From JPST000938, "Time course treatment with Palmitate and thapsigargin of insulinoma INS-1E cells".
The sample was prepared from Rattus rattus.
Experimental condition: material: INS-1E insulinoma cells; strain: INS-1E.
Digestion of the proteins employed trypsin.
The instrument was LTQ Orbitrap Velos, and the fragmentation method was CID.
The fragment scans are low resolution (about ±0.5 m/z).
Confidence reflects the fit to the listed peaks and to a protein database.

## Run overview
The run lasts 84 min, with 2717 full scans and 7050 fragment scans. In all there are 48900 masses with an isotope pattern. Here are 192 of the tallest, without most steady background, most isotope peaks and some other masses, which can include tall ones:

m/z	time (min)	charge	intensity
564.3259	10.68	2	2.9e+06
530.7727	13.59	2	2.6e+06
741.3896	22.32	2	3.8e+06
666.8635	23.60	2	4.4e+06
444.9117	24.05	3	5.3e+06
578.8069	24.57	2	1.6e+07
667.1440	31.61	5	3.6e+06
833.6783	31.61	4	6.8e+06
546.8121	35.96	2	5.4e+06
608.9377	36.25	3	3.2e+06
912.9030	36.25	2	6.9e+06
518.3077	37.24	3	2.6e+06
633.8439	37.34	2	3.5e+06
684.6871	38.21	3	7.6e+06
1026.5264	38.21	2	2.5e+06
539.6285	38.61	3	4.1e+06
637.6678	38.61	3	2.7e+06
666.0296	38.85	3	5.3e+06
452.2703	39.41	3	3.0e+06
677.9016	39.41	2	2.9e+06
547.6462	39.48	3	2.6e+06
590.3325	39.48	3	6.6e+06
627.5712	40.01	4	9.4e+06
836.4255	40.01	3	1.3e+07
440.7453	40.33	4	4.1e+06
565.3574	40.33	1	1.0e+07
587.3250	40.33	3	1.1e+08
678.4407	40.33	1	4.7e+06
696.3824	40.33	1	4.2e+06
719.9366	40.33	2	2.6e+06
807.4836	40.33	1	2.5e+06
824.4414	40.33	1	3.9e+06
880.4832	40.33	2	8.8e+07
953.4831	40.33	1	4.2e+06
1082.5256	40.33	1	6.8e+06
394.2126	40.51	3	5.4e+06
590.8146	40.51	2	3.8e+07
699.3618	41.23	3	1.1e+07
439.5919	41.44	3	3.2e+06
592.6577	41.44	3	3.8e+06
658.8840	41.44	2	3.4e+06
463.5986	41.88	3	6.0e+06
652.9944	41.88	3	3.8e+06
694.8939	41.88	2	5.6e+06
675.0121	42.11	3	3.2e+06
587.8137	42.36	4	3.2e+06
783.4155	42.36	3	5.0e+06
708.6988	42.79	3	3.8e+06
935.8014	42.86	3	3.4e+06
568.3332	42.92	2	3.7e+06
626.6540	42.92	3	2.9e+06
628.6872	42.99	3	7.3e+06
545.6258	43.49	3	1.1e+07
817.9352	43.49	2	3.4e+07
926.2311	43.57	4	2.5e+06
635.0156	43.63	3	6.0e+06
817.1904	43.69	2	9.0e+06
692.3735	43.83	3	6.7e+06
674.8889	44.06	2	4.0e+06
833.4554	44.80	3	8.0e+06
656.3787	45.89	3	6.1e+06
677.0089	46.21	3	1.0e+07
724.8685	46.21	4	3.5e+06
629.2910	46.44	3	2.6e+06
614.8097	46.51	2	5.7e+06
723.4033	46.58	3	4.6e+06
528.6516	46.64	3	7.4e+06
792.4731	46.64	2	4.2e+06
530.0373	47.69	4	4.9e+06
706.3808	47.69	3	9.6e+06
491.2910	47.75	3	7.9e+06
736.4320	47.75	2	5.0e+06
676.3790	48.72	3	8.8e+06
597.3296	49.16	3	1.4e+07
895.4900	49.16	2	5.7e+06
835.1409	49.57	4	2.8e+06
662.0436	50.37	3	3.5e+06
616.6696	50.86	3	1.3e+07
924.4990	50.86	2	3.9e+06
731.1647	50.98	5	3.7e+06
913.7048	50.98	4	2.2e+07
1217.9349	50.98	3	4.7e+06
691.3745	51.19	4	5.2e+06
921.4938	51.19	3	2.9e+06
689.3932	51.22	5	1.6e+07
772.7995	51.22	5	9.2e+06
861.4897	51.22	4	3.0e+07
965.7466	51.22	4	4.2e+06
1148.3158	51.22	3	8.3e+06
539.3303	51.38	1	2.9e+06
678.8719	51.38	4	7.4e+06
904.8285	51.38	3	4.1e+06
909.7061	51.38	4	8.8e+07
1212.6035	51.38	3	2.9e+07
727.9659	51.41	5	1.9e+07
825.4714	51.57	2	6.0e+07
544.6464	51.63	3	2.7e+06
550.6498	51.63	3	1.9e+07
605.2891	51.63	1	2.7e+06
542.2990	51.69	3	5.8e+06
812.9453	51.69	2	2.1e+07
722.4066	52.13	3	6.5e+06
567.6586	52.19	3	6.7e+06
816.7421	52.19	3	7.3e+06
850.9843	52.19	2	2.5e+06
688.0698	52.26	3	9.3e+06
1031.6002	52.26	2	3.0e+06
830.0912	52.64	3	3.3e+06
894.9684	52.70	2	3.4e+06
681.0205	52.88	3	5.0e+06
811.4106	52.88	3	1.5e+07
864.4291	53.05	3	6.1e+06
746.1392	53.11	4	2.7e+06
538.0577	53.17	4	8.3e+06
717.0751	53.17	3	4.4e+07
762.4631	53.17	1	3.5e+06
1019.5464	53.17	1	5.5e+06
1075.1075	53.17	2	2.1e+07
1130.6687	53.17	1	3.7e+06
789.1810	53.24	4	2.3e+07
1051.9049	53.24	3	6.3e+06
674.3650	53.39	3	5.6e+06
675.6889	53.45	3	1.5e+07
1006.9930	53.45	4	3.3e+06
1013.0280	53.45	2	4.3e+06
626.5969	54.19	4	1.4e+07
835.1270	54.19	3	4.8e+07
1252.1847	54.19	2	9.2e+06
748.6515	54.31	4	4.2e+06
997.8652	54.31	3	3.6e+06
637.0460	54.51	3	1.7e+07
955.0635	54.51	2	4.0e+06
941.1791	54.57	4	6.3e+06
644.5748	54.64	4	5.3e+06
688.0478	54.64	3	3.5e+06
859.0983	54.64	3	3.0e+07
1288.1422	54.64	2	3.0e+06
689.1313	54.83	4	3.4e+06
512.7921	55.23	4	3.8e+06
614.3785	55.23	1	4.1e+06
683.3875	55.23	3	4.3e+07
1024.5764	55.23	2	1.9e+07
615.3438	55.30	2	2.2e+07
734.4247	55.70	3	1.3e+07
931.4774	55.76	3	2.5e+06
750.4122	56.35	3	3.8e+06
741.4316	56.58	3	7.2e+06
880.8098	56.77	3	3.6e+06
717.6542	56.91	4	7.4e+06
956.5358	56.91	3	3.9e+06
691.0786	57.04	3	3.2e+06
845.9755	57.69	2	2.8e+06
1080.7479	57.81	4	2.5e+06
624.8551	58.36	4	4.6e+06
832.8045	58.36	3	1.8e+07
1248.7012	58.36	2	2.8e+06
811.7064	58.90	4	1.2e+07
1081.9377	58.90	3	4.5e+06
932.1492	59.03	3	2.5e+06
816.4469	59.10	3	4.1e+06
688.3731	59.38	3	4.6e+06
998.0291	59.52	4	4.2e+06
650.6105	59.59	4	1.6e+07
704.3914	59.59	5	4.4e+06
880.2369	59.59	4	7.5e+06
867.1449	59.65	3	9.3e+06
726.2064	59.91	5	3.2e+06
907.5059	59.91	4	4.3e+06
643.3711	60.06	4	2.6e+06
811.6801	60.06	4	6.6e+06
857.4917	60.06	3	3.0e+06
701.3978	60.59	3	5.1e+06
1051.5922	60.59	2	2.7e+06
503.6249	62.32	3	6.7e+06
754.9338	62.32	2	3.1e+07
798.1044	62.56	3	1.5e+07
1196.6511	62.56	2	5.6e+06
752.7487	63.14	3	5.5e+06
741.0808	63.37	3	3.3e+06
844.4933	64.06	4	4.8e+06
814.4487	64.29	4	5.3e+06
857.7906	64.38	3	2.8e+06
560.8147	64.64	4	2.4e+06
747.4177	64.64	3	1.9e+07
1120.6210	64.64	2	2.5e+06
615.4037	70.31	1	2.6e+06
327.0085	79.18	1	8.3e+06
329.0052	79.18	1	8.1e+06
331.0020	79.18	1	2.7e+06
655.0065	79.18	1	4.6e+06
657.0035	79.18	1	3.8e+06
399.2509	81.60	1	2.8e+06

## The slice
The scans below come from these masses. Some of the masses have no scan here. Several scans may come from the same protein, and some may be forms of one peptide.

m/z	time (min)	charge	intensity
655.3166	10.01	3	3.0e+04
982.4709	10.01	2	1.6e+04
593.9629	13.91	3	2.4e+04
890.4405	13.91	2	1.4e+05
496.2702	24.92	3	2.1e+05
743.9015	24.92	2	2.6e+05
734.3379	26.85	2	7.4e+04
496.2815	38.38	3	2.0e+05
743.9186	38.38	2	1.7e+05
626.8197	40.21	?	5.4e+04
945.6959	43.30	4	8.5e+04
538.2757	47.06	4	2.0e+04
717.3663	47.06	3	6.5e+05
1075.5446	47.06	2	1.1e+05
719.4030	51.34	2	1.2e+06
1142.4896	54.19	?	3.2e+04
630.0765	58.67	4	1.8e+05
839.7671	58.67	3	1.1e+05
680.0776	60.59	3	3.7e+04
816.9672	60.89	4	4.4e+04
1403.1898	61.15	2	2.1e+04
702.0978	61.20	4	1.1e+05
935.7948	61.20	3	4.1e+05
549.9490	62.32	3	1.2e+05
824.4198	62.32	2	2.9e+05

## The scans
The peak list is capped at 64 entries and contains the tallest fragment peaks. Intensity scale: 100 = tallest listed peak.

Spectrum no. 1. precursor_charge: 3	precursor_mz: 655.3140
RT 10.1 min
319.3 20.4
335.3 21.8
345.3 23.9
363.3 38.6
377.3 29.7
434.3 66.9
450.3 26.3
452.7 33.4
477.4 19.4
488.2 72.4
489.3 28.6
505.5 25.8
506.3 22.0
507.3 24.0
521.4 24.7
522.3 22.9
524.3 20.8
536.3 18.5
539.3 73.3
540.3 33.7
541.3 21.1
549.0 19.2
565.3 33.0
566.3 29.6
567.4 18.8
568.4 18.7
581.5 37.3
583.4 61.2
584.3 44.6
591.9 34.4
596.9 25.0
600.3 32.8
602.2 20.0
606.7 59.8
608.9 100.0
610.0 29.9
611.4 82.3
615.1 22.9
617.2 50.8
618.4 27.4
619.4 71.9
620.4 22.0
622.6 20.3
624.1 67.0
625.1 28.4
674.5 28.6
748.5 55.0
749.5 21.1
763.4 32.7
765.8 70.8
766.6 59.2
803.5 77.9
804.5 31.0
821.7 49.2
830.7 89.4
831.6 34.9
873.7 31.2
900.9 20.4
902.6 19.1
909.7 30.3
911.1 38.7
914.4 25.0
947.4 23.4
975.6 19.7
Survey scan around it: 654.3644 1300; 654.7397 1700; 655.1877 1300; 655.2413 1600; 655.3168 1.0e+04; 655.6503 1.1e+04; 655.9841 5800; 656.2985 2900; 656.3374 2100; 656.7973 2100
Call: (itraq8)-EAQDRQEGEEGQGAR
Match confidence: 99%
Protein: Apoptosis-enhancing nuclease (Aen, B2GUW6, Rattus norvegicus)
Peaks accounted for: 488.2 -> y5+, 617.2 -> y6+ +E, 803.5 -> y8+ +GE, 608.9 -> y11++ +RQE, 765.8 -> y14++ +AQD, 434.3 -> b1+ +(itraq8)-E, 505.5 -> b2+ +A, 748.5 -> b4+ +QD, 452.7 -> b5++ +R, 581.5 -> b7++ +QE, 674.5 -> b9++ +GE, 477.4 -> a2+, 489.3 -> y5+ iso1, 618.4 -> y6+ iso1, 749.5 -> b4+ iso1, 804.5 -> y8+ iso1

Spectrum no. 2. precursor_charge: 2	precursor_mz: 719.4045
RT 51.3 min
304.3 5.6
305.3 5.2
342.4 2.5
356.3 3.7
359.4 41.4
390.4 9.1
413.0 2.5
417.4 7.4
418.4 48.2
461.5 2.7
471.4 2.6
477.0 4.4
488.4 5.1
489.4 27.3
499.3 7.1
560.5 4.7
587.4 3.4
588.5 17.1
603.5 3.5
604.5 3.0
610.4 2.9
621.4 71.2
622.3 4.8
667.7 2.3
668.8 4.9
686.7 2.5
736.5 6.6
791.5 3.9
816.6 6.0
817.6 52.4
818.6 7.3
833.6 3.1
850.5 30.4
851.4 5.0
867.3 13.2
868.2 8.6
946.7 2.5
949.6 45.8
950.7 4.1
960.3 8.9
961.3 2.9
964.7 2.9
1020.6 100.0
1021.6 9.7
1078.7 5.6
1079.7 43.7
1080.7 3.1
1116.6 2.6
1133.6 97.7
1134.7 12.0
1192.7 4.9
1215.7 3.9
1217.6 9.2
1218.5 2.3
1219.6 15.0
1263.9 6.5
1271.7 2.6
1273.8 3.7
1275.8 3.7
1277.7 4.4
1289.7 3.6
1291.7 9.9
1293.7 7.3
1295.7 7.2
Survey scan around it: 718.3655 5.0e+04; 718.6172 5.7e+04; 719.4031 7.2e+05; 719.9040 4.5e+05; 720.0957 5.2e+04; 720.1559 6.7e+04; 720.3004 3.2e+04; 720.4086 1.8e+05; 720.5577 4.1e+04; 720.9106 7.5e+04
Call: (itraq8)-LAVNDFDLAR
Match confidence: 99%
Protein: Peptidyl-prolyl cis-trans isomerase FKBP4 (Fkbp4, Q9QVC8, Rattus norvegicus)
Peaks accounted for: 359.4 -> y3+ +LAR, 621.4 -> y5+ +FD, 736.5 -> y6+ +D, 850.5 -> y7+ +N, 949.6 -> y8+ +V, 1020.6 -> y9+ +A, 418.4 -> b1+ +(itraq8)-L, 489.4 -> b2+ +A, 588.5 -> b3+ +V, 817.6 -> b5+ +ND, 964.7 -> b6+ +F, 1079.7 -> b7+ +D, 1192.7 -> b8+ +L, 1263.9 -> b9+ +A, 342.4 -> y3-NH3+, 603.5 -> y5-H2O+, 471.4 -> b2-H2O+, 946.7 -> b6-H2O+, 390.4 -> a1+, 461.5 -> a2+, 560.5 -> a3+, 622.3 -> y5+ iso1, 818.6 -> b5+ iso1, 851.4 -> y7+ iso1, 950.7 -> y8+ iso1, 1021.6 -> y9+ iso1, 1080.7 -> b7+ iso1

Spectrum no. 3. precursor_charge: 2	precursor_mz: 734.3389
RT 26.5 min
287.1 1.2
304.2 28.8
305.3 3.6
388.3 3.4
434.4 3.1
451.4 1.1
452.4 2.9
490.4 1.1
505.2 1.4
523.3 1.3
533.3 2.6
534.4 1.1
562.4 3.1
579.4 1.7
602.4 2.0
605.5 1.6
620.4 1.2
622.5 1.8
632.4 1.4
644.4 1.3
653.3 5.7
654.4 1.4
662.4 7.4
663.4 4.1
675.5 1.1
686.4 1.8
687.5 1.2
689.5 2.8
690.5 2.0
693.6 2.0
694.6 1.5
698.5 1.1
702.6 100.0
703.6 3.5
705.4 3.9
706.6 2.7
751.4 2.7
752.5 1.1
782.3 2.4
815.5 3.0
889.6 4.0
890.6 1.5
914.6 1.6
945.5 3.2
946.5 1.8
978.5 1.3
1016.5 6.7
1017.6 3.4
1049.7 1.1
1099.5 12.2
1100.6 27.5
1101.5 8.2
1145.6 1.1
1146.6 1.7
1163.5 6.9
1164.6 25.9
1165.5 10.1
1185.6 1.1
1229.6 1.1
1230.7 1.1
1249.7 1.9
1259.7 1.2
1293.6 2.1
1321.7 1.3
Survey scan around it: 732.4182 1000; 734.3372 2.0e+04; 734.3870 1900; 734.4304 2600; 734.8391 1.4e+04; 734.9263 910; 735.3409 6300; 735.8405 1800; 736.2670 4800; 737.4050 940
Call: (itraq8)-M(ox)AYEYADER
Match confidence: 99%
Protein: 28S ribosomal protein S14, mitochondrial (Mrps14, A0A8I6AAC9, Rattus norvegicus)
Peaks accounted for: 304.2 -> y2+ +ER, 653.3 -> y5+ +YAD, 782.3 -> y6+ +E, 945.5 -> y7+ +Y, 1016.5 -> y8+ +A, 452.4 -> b1+ +(itraq8)-M(ox), 815.5 -> b4+ +AYE, 1164.6 -> b7+ +YAD, 1293.6 -> b8+ +E, 654.4 -> y5+ iso1, 946.5 -> y7+ iso1, 1017.6 -> y8+ iso1, 1165.5 -> b7+ iso1

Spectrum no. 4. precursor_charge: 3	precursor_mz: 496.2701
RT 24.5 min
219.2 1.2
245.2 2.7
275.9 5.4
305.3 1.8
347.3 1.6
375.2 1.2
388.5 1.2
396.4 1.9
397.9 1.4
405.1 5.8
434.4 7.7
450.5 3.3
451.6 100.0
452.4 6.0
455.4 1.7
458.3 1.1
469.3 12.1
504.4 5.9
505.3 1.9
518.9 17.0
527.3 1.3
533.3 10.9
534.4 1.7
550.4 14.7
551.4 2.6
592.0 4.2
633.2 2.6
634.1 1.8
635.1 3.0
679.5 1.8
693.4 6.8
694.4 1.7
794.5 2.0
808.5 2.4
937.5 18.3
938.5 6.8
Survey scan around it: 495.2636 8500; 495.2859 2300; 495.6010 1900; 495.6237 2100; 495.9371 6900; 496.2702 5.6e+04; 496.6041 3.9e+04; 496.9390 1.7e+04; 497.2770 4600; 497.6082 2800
Call: (itraq8)-EVC(cam)DEVK(itraq8)
Match confidence: 98%
Protein: Serine hydroxymethyltransferase (Shmt2, A6HQW0, Rattus norvegicus)
Peaks accounted for: 451.6 -> y1+ +K(itraq8), 550.4 -> y2+ +V, 275.9 -> y2++, 794.5 -> y4+ +DE, 533.3 -> b2+ +(itraq8)-EV, 693.4 -> b3+ +C(cam), 808.5 -> b4+ +D, 937.5 -> b5+ +E, 518.9 -> b6++ +V, 452.4 -> y1+ iso1, 534.4 -> b2+ iso1, 551.4 -> y2+ iso1, 694.4 -> b3+ iso1, 938.5 -> b5+ iso1

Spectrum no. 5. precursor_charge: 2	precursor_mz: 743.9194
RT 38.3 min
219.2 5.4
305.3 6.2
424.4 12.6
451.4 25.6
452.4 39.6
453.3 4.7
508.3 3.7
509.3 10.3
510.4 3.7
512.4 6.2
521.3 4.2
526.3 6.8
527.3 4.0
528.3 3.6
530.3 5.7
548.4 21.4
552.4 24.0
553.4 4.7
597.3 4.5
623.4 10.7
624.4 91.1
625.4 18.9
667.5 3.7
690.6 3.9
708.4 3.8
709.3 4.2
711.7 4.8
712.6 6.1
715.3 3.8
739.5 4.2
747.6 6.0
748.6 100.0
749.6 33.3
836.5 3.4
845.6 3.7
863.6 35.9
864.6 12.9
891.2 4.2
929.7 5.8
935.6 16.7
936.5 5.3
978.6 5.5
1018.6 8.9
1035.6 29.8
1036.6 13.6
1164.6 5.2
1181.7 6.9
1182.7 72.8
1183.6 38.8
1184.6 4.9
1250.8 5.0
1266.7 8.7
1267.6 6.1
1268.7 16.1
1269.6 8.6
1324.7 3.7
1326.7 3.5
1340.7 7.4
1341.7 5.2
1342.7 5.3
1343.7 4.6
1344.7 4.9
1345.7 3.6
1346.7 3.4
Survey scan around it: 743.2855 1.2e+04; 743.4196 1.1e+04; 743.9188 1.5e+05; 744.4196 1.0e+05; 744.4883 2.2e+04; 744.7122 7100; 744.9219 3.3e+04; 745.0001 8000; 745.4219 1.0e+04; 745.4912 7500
Call: (itraq8)-FGDDPVTK(itraq8)
Match confidence: 99%
Protein: Propionate--CoA ligase (Acss2, A0A8I6GJ11, Rattus norvegicus)
Peaks accounted for: 451.4 -> y1+ +K(itraq8), 552.4 -> y2+ +T, 748.6 -> y4+ +PV, 863.6 -> y5+ +D, 978.6 -> y6+ +D, 1035.6 -> y7+ +G, 452.4 -> b1+ +(itraq8)-F, 509.3 -> b2+ +G, 624.4 -> b3+ +D, 739.5 -> b4+ +D, 836.5 -> b5+ +P, 935.6 -> b6+ +V, 1036.6 -> b7+ +T, 845.6 -> y5-H2O+, 1018.6 -> b7-H2O+, 424.4 -> a1+, 453.3 -> b1+ iso1, 510.4 -> b2+ iso1, 553.4 -> y2+ iso1, 625.4 -> b3+ iso1, 749.6 -> y4+ iso1, 864.6 -> y5+ iso1, 936.5 -> b6+ iso1

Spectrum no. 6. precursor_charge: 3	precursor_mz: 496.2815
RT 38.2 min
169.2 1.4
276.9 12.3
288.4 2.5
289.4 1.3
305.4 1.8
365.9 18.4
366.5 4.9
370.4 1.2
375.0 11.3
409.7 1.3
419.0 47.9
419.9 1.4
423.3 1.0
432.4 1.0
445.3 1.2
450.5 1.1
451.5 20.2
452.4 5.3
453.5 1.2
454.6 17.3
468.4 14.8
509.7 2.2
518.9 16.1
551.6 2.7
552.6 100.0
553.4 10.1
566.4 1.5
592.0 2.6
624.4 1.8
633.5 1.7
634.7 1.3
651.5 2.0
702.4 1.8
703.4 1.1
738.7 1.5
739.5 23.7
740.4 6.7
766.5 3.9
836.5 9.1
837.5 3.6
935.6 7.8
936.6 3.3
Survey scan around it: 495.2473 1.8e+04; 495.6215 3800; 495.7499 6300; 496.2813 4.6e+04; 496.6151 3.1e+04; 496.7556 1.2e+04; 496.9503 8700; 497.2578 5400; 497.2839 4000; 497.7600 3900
The same neutral mass as scan 5, in a different charge state and at about the same time. Shared peaks include scan 5's b1+, b4+, b5+, b6+, y1+ and y2+.
Call: (itraq8)-FGDDPVTK(itraq8)
Match confidence: 99%
Protein: Propionate--CoA ligase (Acss2, A0A8I6GJ11, Rattus norvegicus)
Peaks accounted for: 451.5 -> y1+ +K(itraq8), 552.6 -> y2+ +T, 276.9 -> y2++, 651.5 -> y3+ +V, 375.0 -> y4++ +P, 452.4 -> b1+ +(itraq8)-F, 739.5 -> b4+ +GDD, 836.5 -> b5+ +P, 419.0 -> b5++, 935.6 -> b6+ +V, 468.4 -> b6++, 365.9 -> y4-H2O++, 453.5 -> b1+ iso1, 740.4 -> b4+ iso1, 837.5 -> b5+ iso1, 936.6 -> b6+ iso1

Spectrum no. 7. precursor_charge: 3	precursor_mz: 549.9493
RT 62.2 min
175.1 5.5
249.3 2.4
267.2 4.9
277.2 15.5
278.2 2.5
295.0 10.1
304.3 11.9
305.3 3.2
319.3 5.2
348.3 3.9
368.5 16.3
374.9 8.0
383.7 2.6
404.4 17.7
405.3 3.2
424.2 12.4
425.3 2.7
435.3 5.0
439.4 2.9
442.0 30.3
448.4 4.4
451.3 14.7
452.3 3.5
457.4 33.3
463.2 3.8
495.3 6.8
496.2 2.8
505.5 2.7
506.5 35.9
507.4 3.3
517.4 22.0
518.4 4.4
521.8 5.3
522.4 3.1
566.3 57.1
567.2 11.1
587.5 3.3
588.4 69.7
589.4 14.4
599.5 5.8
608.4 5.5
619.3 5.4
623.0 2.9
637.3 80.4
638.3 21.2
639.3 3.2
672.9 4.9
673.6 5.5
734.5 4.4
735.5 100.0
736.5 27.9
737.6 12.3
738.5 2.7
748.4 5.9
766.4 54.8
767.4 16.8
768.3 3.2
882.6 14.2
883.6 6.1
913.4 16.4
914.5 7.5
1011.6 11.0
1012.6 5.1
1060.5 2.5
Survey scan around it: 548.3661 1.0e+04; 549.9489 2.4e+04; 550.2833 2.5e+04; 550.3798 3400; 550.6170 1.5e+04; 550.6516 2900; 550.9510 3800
Call: (itraq8)-VLAFFEADM(ox)ER
Match confidence: 99%
Protein: KIF-binding protein (Kifbp, Q4G074, Rattus norvegicus)
Peaks accounted for: 175.1 -> y1+ +R, 304.3 -> y2+ +E, 451.3 -> y3+ +M(ox), 566.3 -> y4+ +D, 637.3 -> y5+ +A, 319.3 -> y5++, 766.4 -> y6+ +E, 383.7 -> y6++, 913.4 -> y7+ +F, 457.4 -> y7++, 1060.5 -> y8+ +F, 623.0 -> y10++ +LA, 404.4 -> b1+ +(itraq8)-V, 517.4 -> b2+ +L, 588.4 -> b3+ +A, 735.5 -> b4+ +F, 368.5 -> b4++, 882.6 -> b5+ +F, 442.0 -> b5++, 1011.6 -> b6+ +E, 506.5 -> b6++, 599.5 -> b8++ +AD, 672.9 -> b9++ +M(ox), 619.3 -> y5-H2O+, 748.4 -> y6-H2O+, 374.9 -> y6-H2O++, 405.3 -> b1+ iso1, 452.3 -> y3+ iso1, 518.4 -> b2+ iso1, 567.2 -> y4+ iso1, 589.4 -> b3+ iso1, 638.3 -> y5+ iso1, 736.5 -> b4+ iso1, 767.4 -> y6+ iso1, 883.6 -> b5+ iso1, 914.5 -> y7+ iso1, 1012.6 -> b6+ iso1

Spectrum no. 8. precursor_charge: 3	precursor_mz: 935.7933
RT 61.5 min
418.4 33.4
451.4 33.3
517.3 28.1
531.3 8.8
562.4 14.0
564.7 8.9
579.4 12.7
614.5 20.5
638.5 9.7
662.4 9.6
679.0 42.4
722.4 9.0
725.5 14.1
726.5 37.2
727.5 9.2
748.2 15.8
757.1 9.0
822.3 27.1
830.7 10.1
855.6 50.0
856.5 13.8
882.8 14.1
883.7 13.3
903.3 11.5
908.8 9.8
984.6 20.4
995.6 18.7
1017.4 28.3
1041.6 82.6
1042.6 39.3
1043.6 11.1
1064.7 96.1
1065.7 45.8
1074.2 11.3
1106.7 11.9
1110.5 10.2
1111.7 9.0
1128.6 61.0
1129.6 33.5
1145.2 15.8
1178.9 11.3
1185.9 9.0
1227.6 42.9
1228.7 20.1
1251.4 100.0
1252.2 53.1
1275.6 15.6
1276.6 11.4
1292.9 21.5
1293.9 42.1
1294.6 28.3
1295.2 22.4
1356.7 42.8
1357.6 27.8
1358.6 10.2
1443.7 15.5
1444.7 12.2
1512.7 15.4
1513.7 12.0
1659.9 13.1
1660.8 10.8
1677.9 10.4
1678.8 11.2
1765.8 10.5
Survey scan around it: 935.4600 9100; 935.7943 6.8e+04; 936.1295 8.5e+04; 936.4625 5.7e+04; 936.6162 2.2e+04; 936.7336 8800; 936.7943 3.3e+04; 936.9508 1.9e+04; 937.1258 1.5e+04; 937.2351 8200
Call: (itraq8)-IVSW(diox)LEYESSFSGEEM(ox)QK(itraq8)
Match confidence: 85%
Protein: Peptidyl-prolyl cis-trans isomerase FKBP4 (Fkbp4, Q9QVC8, Rattus norvegicus)
Peaks accounted for: 451.4 -> y1+ +K(itraq8), 579.4 -> y2+ +Q, 726.5 -> y3+ +M(ox), 855.6 -> y4+ +E, 984.6 -> y5+ +E, 1041.6 -> y6+ +G, 1128.6 -> y7+ +S, 1275.6 -> y8+ +F, 638.5 -> y8++, 725.5 -> y10++ +SS, 1145.2 -> y16++, 418.4 -> b1+ +(itraq8)-I, 517.3 -> b2+ +V, 1064.7 -> b6+, 1227.6 -> b7+ +Y, 614.5 -> b7++, 1356.7 -> b8+ +E, 679.0 -> b8++, 1443.7 -> b9+ +S, 722.4 -> b9++, 1677.9 -> b11+ +SF, 562.4 -> y2-NH3+, 1110.5 -> y7-H2O+, 1512.7 -> b10-H2O+, 757.1 -> b10-H2O++, 1659.9 -> b11-H2O+, 830.7 -> b11-H2O++, 727.5 -> y3+ iso1, 856.5 -> y4+ iso1, 1042.6 -> y6+ iso1, 1065.7 -> b6+ iso1, 1111.7 -> y7-H2O+ iso1, 1129.6 -> y7+ iso1, 1228.7 -> b7+ iso1, 1276.6 -> y8+ iso1, 1357.6 -> b8+ iso1, 1444.7 -> b9+ iso1, 1513.7 -> b10-H2O+ iso1, 1660.8 -> b11-H2O+ iso1, 1678.8 -> b11+ iso1

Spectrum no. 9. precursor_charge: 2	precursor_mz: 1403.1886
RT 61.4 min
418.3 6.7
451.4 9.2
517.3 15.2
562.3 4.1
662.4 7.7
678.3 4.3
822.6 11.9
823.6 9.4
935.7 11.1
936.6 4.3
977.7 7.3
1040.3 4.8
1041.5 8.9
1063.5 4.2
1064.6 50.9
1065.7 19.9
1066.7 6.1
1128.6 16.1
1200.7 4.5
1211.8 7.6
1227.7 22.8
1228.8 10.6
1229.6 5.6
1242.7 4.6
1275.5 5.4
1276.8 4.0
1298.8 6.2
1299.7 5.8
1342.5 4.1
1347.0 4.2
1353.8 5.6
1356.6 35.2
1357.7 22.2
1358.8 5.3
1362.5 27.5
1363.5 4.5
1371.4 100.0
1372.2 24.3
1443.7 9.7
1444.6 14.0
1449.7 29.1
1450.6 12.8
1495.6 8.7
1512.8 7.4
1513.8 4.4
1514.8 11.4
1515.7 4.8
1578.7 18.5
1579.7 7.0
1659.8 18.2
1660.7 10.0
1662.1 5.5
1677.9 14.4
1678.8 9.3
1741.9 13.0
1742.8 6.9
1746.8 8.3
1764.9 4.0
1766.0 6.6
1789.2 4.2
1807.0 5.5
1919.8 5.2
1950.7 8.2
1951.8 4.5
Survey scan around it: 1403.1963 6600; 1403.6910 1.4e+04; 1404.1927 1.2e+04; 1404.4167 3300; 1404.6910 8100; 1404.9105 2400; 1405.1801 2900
Same neutral mass as scan 8, in a different charge state and at about the same time. The peaks in common include that scan's b7+, b8+, b9+, b11+, y1+, y6+, y7+ and y8+.
Call: (itraq8)-IVSW(diox)LEYESSFSGEEM(ox)QK(itraq8)
Match confidence: 85%
Protein: Peptidyl-prolyl cis-trans isomerase FKBP4 (Fkbp4, Q9QVC8, Rattus norvegicus)
Peaks accounted for: 451.4 -> y1+ +K(itraq8), 1041.5 -> y6+, 1128.6 -> y7+ +S, 1275.5 -> y8+ +F, 1362.5 -> y9+ +S, 1449.7 -> y10+ +S, 1578.7 -> y11+ +E, 1741.9 -> y12+ +Y, 418.3 -> b1+ +(itraq8)-I, 517.3 -> b2+ +V, 822.6 -> b4+ +SW(diox), 935.7 -> b5+ +L, 1064.6 -> b6+ +E, 1227.7 -> b7+ +Y, 1356.6 -> b8+ +E, 1443.7 -> b9+ +S, 1677.9 -> b11+ +SF, 1764.9 -> b12+ +S, 1950.7 -> b14+ +GE, 562.3 -> y2-NH3+, 1512.8 -> b10-H2O+, 1659.8 -> b11-H2O+, 1746.8 -> b12-H2O+, 936.6 -> b5+ iso1, 1065.7 -> b6+ iso1, 1228.8 -> b7+ iso1, 1357.7 -> b8+ iso1, 1363.5 -> y9+ iso1, 1450.6 -> y10+ iso1, 1513.8 -> b10-H2O+ iso1, 1579.7 -> y11+ iso1, 1660.7 -> b11-H2O+ iso1, 1678.8 -> b11+ iso1, 1742.8 -> y12+ iso1, 1951.8 -> b14+ iso1

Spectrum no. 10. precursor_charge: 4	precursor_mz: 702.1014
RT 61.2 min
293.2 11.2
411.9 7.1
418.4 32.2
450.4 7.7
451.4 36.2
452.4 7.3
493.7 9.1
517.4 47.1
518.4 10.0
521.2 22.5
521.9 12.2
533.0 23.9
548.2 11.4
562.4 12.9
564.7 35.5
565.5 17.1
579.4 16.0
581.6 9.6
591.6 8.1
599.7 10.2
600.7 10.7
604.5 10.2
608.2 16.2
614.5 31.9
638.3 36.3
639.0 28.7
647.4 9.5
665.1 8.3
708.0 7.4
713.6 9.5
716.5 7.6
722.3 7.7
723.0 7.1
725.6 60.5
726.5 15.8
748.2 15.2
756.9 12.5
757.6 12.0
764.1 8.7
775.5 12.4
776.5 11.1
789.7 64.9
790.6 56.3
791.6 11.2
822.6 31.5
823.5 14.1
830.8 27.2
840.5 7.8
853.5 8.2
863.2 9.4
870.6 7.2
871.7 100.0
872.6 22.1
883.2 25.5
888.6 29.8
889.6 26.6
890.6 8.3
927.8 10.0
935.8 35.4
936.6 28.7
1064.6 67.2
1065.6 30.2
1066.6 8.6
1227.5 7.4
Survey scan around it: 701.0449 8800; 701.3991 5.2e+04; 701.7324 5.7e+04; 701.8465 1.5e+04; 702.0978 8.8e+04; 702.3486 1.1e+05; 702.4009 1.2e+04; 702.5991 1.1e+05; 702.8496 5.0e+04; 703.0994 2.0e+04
The same neutral mass as scan 9, in a different charge state and at about the same time. Recurring here: that scan's b1+, b2+, b4+, b6+ and y1+.
Call: (itraq8)-IVSW(diox)LEYESSFSGEEM(ox)QK(itraq8)
Match confidence: 85%
Protein: Peptidyl-prolyl cis-trans isomerase FKBP4 (Fkbp4, Q9QVC8, Rattus norvegicus)
Peaks accounted for: 451.4 -> y1+ +K(itraq8), 579.4 -> y2+ +Q, 726.5 -> y3+ +M(ox), 725.6 -> y10++, 789.7 -> y11++ +E, 871.7 -> y12++ +Y, 418.4 -> b1+ +(itraq8)-I, 517.4 -> b2+ +V, 604.5 -> b3+ +S, 822.6 -> b4+ +W(diox), 411.9 -> b4++, 1064.6 -> b6+ +LE, 614.5 -> b7++ +Y, 722.3 -> b9++ +ES, 883.2 -> b12++ +SFS, 716.5 -> y10-H2O++, 713.6 -> b9-H2O++, 935.8 -> y13++ or b5+, 452.4 -> y1+ iso1, 518.4 -> b2+ iso1, 823.5 -> b4+ iso1, 1065.6 -> b6+ iso1

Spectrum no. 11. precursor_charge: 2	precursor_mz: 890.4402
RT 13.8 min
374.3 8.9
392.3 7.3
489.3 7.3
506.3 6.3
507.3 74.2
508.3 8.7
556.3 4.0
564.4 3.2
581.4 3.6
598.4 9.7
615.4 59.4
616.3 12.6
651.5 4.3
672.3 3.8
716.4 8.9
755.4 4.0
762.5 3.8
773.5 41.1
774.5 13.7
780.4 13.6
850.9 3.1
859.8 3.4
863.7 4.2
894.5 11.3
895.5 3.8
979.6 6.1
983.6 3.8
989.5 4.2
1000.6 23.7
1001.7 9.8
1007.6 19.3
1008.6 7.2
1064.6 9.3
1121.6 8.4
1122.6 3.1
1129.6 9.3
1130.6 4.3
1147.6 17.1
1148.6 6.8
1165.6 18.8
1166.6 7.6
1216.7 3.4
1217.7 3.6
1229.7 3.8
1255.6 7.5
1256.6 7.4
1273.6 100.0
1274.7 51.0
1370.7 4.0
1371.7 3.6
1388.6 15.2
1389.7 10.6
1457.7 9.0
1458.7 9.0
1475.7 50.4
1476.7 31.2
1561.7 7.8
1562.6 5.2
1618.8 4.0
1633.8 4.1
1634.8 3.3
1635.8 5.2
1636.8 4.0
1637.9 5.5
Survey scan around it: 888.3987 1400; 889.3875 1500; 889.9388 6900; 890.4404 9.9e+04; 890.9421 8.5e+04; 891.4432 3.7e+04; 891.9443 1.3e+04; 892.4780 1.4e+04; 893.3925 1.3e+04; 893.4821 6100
Call: (itraq8)-SDGSENLGTPQQSR
Match confidence: 99%
Protein: Pericentriolar material 1 (Pcm1, A0A8I5ZUW5, Rattus norvegicus)
Peaks accounted for: 615.4 -> y5+, 716.4 -> y6+ +T, 773.5 -> y7+ +G, 1000.6 -> y9+ +NL, 1129.6 -> y10+ +E, 1216.7 -> y11+ +S, 1273.6 -> y12+ +G, 1388.6 -> y13+ +D, 392.3 -> b1+ +(itraq8)-S, 507.3 -> b2+ +D, 564.4 -> b3+ +G, 651.5 -> b4+ +S, 780.4 -> b5+ +E, 894.5 -> b6+ +N, 1007.6 -> b7+ +L, 1064.6 -> b8+ +G, 1165.6 -> b9+ +T, 598.4 -> y5-NH3+, 755.4 -> y7-H2O+, 983.6 -> y9-NH3+, 556.3 -> y10-H2O++, 1255.6 -> y12-H2O+, 1370.7 -> y13-H2O+, 489.3 -> b2-H2O+, 762.5 -> b5-H2O+, 989.5 -> b7-H2O+, 1147.6 -> b9-H2O+, 979.6 -> a7+, 508.3 -> b2+ iso1, 616.3 -> y5+ iso1, 774.5 -> y7+ iso1, 895.5 -> b6+ iso1, 1001.7 -> y9+ iso1, 1008.6 -> b7+ iso1, 1130.6 -> y10+ iso1, 1166.6 -> b9+ iso1, 1274.7 -> y12+ iso1, 1389.7 -> y13+ iso1

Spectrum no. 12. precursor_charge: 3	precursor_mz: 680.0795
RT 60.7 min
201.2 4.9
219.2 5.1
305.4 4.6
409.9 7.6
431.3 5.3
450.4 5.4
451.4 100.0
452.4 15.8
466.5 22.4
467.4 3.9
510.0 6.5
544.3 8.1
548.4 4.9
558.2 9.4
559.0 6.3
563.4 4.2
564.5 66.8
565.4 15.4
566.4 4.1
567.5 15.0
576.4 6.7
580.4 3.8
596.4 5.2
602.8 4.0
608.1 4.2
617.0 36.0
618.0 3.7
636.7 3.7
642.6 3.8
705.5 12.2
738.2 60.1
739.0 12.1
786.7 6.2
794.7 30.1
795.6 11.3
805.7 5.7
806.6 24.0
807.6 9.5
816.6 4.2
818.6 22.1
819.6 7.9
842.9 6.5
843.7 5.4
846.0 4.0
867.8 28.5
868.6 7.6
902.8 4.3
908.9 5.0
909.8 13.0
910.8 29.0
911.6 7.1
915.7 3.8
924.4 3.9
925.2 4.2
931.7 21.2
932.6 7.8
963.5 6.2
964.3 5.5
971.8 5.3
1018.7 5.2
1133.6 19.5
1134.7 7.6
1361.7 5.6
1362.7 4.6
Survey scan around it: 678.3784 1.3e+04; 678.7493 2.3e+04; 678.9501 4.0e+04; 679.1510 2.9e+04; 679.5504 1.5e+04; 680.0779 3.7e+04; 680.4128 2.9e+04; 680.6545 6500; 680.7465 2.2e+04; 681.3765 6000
Call: (itraq8)-GTIEILSDVQ(deam)LIK(itraq8)
Match confidence: 98%
Protein: Large ribosomal subunit protein uL10 (Rplp0, P19945, Rattus norvegicus)
Peaks accounted for: 451.4 -> y1+ +K(itraq8), 564.5 -> y2+ +I, 806.6 -> y4+ +Q(deam)L, 576.4 -> b3+ +(itraq8)-GTI, 705.5 -> b4+ +E, 818.6 -> b5+ +I, 931.7 -> b6+ +L, 466.5 -> b6++, 1018.7 -> b7+ +S, 510.0 -> b7++, 1133.6 -> b8+ +D, 567.5 -> b8++, 617.0 -> b9++ +V, 1361.7 -> b10+ +Q(deam), 738.2 -> b11++ +L, 794.7 -> b12++ +I, 608.1 -> b9-H2O++, 548.4 -> a3+, 452.4 -> y1+ iso1, 565.4 -> y2+ iso1, 807.6 -> y4+ iso1, 819.6 -> b5+ iso1, 932.6 -> b6+ iso1, 1134.7 -> b8+ iso1, 1362.7 -> b10+ iso1

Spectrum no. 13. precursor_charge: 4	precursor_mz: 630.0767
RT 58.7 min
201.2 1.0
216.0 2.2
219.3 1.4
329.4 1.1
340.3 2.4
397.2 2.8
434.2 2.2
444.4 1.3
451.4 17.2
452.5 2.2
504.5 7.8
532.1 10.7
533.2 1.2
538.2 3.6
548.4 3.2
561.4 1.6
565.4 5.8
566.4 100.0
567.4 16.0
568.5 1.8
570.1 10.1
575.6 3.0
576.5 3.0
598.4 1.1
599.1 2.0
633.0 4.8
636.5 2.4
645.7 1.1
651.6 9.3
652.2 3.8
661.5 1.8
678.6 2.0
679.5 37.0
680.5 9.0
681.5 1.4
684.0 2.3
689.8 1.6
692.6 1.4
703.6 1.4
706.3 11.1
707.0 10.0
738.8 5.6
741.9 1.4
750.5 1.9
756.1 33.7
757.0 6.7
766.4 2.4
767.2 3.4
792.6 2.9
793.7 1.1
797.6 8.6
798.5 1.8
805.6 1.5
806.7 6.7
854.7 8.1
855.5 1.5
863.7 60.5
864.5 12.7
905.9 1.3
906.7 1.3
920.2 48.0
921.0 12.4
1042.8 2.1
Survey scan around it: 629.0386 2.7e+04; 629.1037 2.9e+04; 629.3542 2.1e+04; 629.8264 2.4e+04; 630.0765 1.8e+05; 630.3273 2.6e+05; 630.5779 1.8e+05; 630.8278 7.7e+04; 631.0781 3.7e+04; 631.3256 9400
Call: (itraq8)-EVGC(cam)HFDDFVTNLIDK(itraq8)
Match confidence: 99%
Protein: Sterol O-acyltransferase 1 (Soat1, O70536, Rattus norvegicus)
Peaks accounted for: 451.4 -> y1+ +K(itraq8), 566.4 -> y2+ +D, 679.5 -> y3+ +I, 340.3 -> y3++, 792.6 -> y4+ +L, 504.5 -> y6++ +TN, 1042.8 -> y15++, 434.2 -> b1+ +(itraq8)-E, 633.0 -> b8++, 706.3 -> b9++ +F, 756.1 -> b10++ +V, 806.7 -> b11++ +T, 863.7 -> b12++ +N, 920.2 -> b13++ +L, 548.4 -> y2-H2O+, 797.6 -> b11-H2O++, 854.7 -> b12-H2O++, 452.5 -> y1+ iso1, 567.4 -> y2+ iso1, 680.5 -> y3+ iso1, 793.7 -> y4+ iso1

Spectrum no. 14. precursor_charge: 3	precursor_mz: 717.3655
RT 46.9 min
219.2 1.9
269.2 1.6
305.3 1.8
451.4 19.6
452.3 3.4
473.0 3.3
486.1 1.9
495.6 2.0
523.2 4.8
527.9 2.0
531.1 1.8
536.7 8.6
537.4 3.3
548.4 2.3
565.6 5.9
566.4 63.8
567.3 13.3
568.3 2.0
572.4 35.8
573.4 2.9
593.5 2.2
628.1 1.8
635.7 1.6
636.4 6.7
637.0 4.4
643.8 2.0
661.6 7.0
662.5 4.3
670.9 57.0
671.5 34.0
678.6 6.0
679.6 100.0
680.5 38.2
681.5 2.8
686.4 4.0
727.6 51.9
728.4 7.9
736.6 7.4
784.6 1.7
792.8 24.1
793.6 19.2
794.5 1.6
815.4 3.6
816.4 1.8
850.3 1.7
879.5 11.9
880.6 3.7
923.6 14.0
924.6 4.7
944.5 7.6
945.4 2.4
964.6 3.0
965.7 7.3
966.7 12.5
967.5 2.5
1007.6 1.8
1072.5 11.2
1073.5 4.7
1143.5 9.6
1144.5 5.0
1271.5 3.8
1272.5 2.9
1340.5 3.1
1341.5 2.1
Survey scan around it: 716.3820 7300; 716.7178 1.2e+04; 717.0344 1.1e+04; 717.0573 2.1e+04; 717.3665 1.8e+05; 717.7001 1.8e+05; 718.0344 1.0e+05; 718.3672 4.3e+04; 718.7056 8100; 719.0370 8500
Call: (itraq8)-FINMNGLM(ox)DDPMK(itraq8)
Match confidence: 95%
Protein: Nuclear receptor co-repressor 2 (Ncor2, A0A0G2JU91, Rattus norvegicus)
Peaks accounted for: 451.4 -> y1+ +K(itraq8), 670.9 -> y9++, 565.6 -> b2+ +(itraq8)-FI, 964.6 -> b6-NH3+, 537.4 -> a2+, 679.6 -> y3+ or b3+, 727.6 -> b10-H2O++ or y10-H2O++

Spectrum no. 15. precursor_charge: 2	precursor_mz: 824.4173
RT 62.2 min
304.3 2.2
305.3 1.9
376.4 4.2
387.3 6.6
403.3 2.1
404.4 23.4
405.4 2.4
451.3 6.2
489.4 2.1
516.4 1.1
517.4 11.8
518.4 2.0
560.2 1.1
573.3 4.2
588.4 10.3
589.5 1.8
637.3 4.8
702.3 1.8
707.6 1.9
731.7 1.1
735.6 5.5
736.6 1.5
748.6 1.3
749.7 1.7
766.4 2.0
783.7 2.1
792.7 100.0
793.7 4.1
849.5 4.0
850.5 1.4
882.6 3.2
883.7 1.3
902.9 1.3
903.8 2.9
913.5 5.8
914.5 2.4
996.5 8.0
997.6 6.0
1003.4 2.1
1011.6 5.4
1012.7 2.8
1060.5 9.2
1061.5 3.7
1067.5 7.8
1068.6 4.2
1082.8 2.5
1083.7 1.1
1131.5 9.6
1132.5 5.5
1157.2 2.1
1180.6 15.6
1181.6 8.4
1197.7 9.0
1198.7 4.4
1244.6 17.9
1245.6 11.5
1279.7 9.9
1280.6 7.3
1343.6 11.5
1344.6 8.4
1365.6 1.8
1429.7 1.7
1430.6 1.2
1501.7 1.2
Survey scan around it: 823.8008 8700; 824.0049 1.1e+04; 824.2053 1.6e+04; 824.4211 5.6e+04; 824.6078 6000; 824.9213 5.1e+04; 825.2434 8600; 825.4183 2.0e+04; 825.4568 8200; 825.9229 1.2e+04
The same neutral mass as scan 7, at another charge and at about the same time. Recurring here: scan 7's b5+, b6+, y2+, y3+, y5+, y6+, y7+ and y8+.
Call: (itraq8)-VLAFFEADM(ox)ER
Match confidence: 99%
Protein: KIF-binding protein (Kifbp, Q4G074, Rattus norvegicus)
Peaks accounted for: 304.3 -> y2+ +ER, 451.3 -> y3+ +M(ox), 637.3 -> y5+ +AD, 766.4 -> y6+ +E, 913.5 -> y7+ +F, 1060.5 -> y8+ +F, 1131.5 -> y9+ +A, 1244.6 -> y10+ +L, 404.4 -> b1+ +(itraq8)-V, 517.4 -> b2+ +L, 588.4 -> b3+ +A, 735.6 -> b4+ +F, 882.6 -> b5+ +F, 1011.6 -> b6+ +E, 1082.8 -> b7+ +A, 1197.7 -> b8+ +D, 376.4 -> a1+, 489.4 -> a2+, 405.4 -> b1+ iso1, 518.4 -> b2+ iso1, 589.5 -> b3+ iso1, 736.6 -> b4+ iso1, 883.7 -> b5+ iso1, 914.5 -> y7+ iso1, 1012.7 -> b6+ iso1, 1061.5 -> y8+ iso1, 1083.7 -> b7+ iso1, 1132.5 -> y9+ iso1, 1198.7 -> b8+ iso1, 1245.6 -> y10+ iso1

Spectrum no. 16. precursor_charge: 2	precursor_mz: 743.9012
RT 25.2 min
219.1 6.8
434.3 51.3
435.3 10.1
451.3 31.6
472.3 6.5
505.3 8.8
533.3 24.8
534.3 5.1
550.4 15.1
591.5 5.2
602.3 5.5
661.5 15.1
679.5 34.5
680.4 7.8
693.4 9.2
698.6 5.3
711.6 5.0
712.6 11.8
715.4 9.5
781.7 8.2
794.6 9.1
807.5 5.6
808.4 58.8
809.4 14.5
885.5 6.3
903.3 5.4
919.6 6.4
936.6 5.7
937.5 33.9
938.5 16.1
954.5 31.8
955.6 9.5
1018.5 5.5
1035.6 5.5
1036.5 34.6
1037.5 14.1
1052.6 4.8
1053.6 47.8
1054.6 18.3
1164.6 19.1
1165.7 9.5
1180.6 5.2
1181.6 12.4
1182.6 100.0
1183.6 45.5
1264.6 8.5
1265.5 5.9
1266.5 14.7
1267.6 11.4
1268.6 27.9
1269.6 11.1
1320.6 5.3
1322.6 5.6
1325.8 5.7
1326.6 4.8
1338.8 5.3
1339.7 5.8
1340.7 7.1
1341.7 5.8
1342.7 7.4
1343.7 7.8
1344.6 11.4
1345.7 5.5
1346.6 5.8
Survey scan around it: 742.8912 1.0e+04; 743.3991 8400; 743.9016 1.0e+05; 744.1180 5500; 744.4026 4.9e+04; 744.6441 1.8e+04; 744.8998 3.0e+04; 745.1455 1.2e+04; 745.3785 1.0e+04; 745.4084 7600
The same neutral mass as scan 4, in a different charge state. The peaks in common include that scan's b2+, b3+, b4+, b5+, y1+, y2+ and y4+.
Call: (itraq8)-EVC(cam)DEVK(itraq8)
Match confidence: 99%
Protein: Serine hydroxymethyltransferase (Shmt2, A6HQW0, Rattus norvegicus)
Peaks accounted for: 451.3 -> y1+ +K(itraq8), 550.4 -> y2+ +V, 679.5 -> y3+ +E, 794.6 -> y4+ +D, 954.5 -> y5+ +C(cam), 1053.6 -> y6+ +V, 434.3 -> b1+ +(itraq8)-E, 533.3 -> b2+ +V, 693.4 -> b3+ +C(cam), 808.4 -> b4+ +D, 937.5 -> b5+ +E, 1036.5 -> b6+ +V, 661.5 -> y3-H2O+, 936.6 -> y5-H2O+, 1035.6 -> y6-H2O+, 919.6 -> b5-H2O+, 1018.5 -> b6-H2O+, 505.3 -> a2+, 435.3 -> b1+ iso1, 534.3 -> b2+ iso1, 680.4 -> y3+ iso1, 809.4 -> b4+ iso1, 938.5 -> b5+ iso1, 955.6 -> y5+ iso1, 1037.5 -> b6+ iso1, 1054.6 -> y6+ iso1

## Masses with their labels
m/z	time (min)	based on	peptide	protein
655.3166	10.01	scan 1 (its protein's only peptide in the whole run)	(itraq8)-EAQDRQEGEEGQGAR	Aen (rests on one peptide)
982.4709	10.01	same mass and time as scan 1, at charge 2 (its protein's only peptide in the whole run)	(itraq8)-EAQDRQEGEEGQGAR	Aen (rests on one peptide)
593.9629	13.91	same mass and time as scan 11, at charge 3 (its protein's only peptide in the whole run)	(itraq8)-SDGSENLGTPQQSR	Pcm1 (rests on one peptide)
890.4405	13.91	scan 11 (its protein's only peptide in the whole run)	(itraq8)-SDGSENLGTPQQSR	Pcm1 (rests on one peptide)
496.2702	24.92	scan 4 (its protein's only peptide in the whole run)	(itraq8)-EVC(cam)DEVK(itraq8)	Shmt2 (rests on one peptide)
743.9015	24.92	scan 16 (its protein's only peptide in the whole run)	(itraq8)-EVC(cam)DEVK(itraq8)	Shmt2 (rests on one peptide)
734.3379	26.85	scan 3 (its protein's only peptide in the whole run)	(itraq8)-M(ox)AYEYADER	Mrps14 (rests on one peptide)
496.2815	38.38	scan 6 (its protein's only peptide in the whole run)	(itraq8)-FGDDPVTK(itraq8)	Acss2 (rests on one peptide)
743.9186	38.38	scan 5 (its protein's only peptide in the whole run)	(itraq8)-FGDDPVTK(itraq8)	Acss2 (rests on one peptide)
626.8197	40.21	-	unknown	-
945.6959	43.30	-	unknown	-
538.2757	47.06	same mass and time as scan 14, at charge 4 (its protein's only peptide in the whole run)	(itraq8)-FINMNGLM(ox)DDPMK(itraq8)	Ncor2 (rests on one peptide)
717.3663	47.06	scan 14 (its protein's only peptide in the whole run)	(itraq8)-FINMNGLM(ox)DDPMK(itraq8)	Ncor2 (rests on one peptide)
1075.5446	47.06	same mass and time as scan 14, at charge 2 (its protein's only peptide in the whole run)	(itraq8)-FINMNGLM(ox)DDPMK(itraq8)	Ncor2 (rests on one peptide)
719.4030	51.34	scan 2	(itraq8)-LAVNDFDLAR	Fkbp4
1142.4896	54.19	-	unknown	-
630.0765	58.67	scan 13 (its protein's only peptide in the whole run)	(itraq8)-EVGC(cam)HFDDFVTNLIDK(itraq8)	Soat1 (rests on one peptide)
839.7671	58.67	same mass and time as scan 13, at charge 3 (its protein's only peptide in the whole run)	(itraq8)-EVGC(cam)HFDDFVTNLIDK(itraq8)	Soat1 (rests on one peptide)
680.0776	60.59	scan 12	(itraq8)-GTIEILSDVQ(deam)LIK(itraq8)	Rplp0
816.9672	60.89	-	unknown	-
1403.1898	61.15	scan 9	(itraq8)-IVSW(diox)LEYESSFSGEEM(ox)QK(itraq8)	Fkbp4
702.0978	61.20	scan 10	(itraq8)-IVSW(diox)LEYESSFSGEEM(ox)QK(itraq8)	Fkbp4
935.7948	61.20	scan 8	(itraq8)-IVSW(diox)LEYESSFSGEEM(ox)QK(itraq8)	Fkbp4
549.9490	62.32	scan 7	(itraq8)-VLAFFEADM(ox)ER	Kifbp
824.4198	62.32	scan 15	(itraq8)-VLAFFEADM(ox)ER	Kifbp

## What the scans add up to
- Scans 2, 8, 9 and 10: 2 peptides of Peptidyl-prolyl cis-trans isomerase FKBP4 (Fkbp4, Q9QVC8, Rattus norvegicus). These scans cover residues 296-313 and 364-373 of its 458 residues.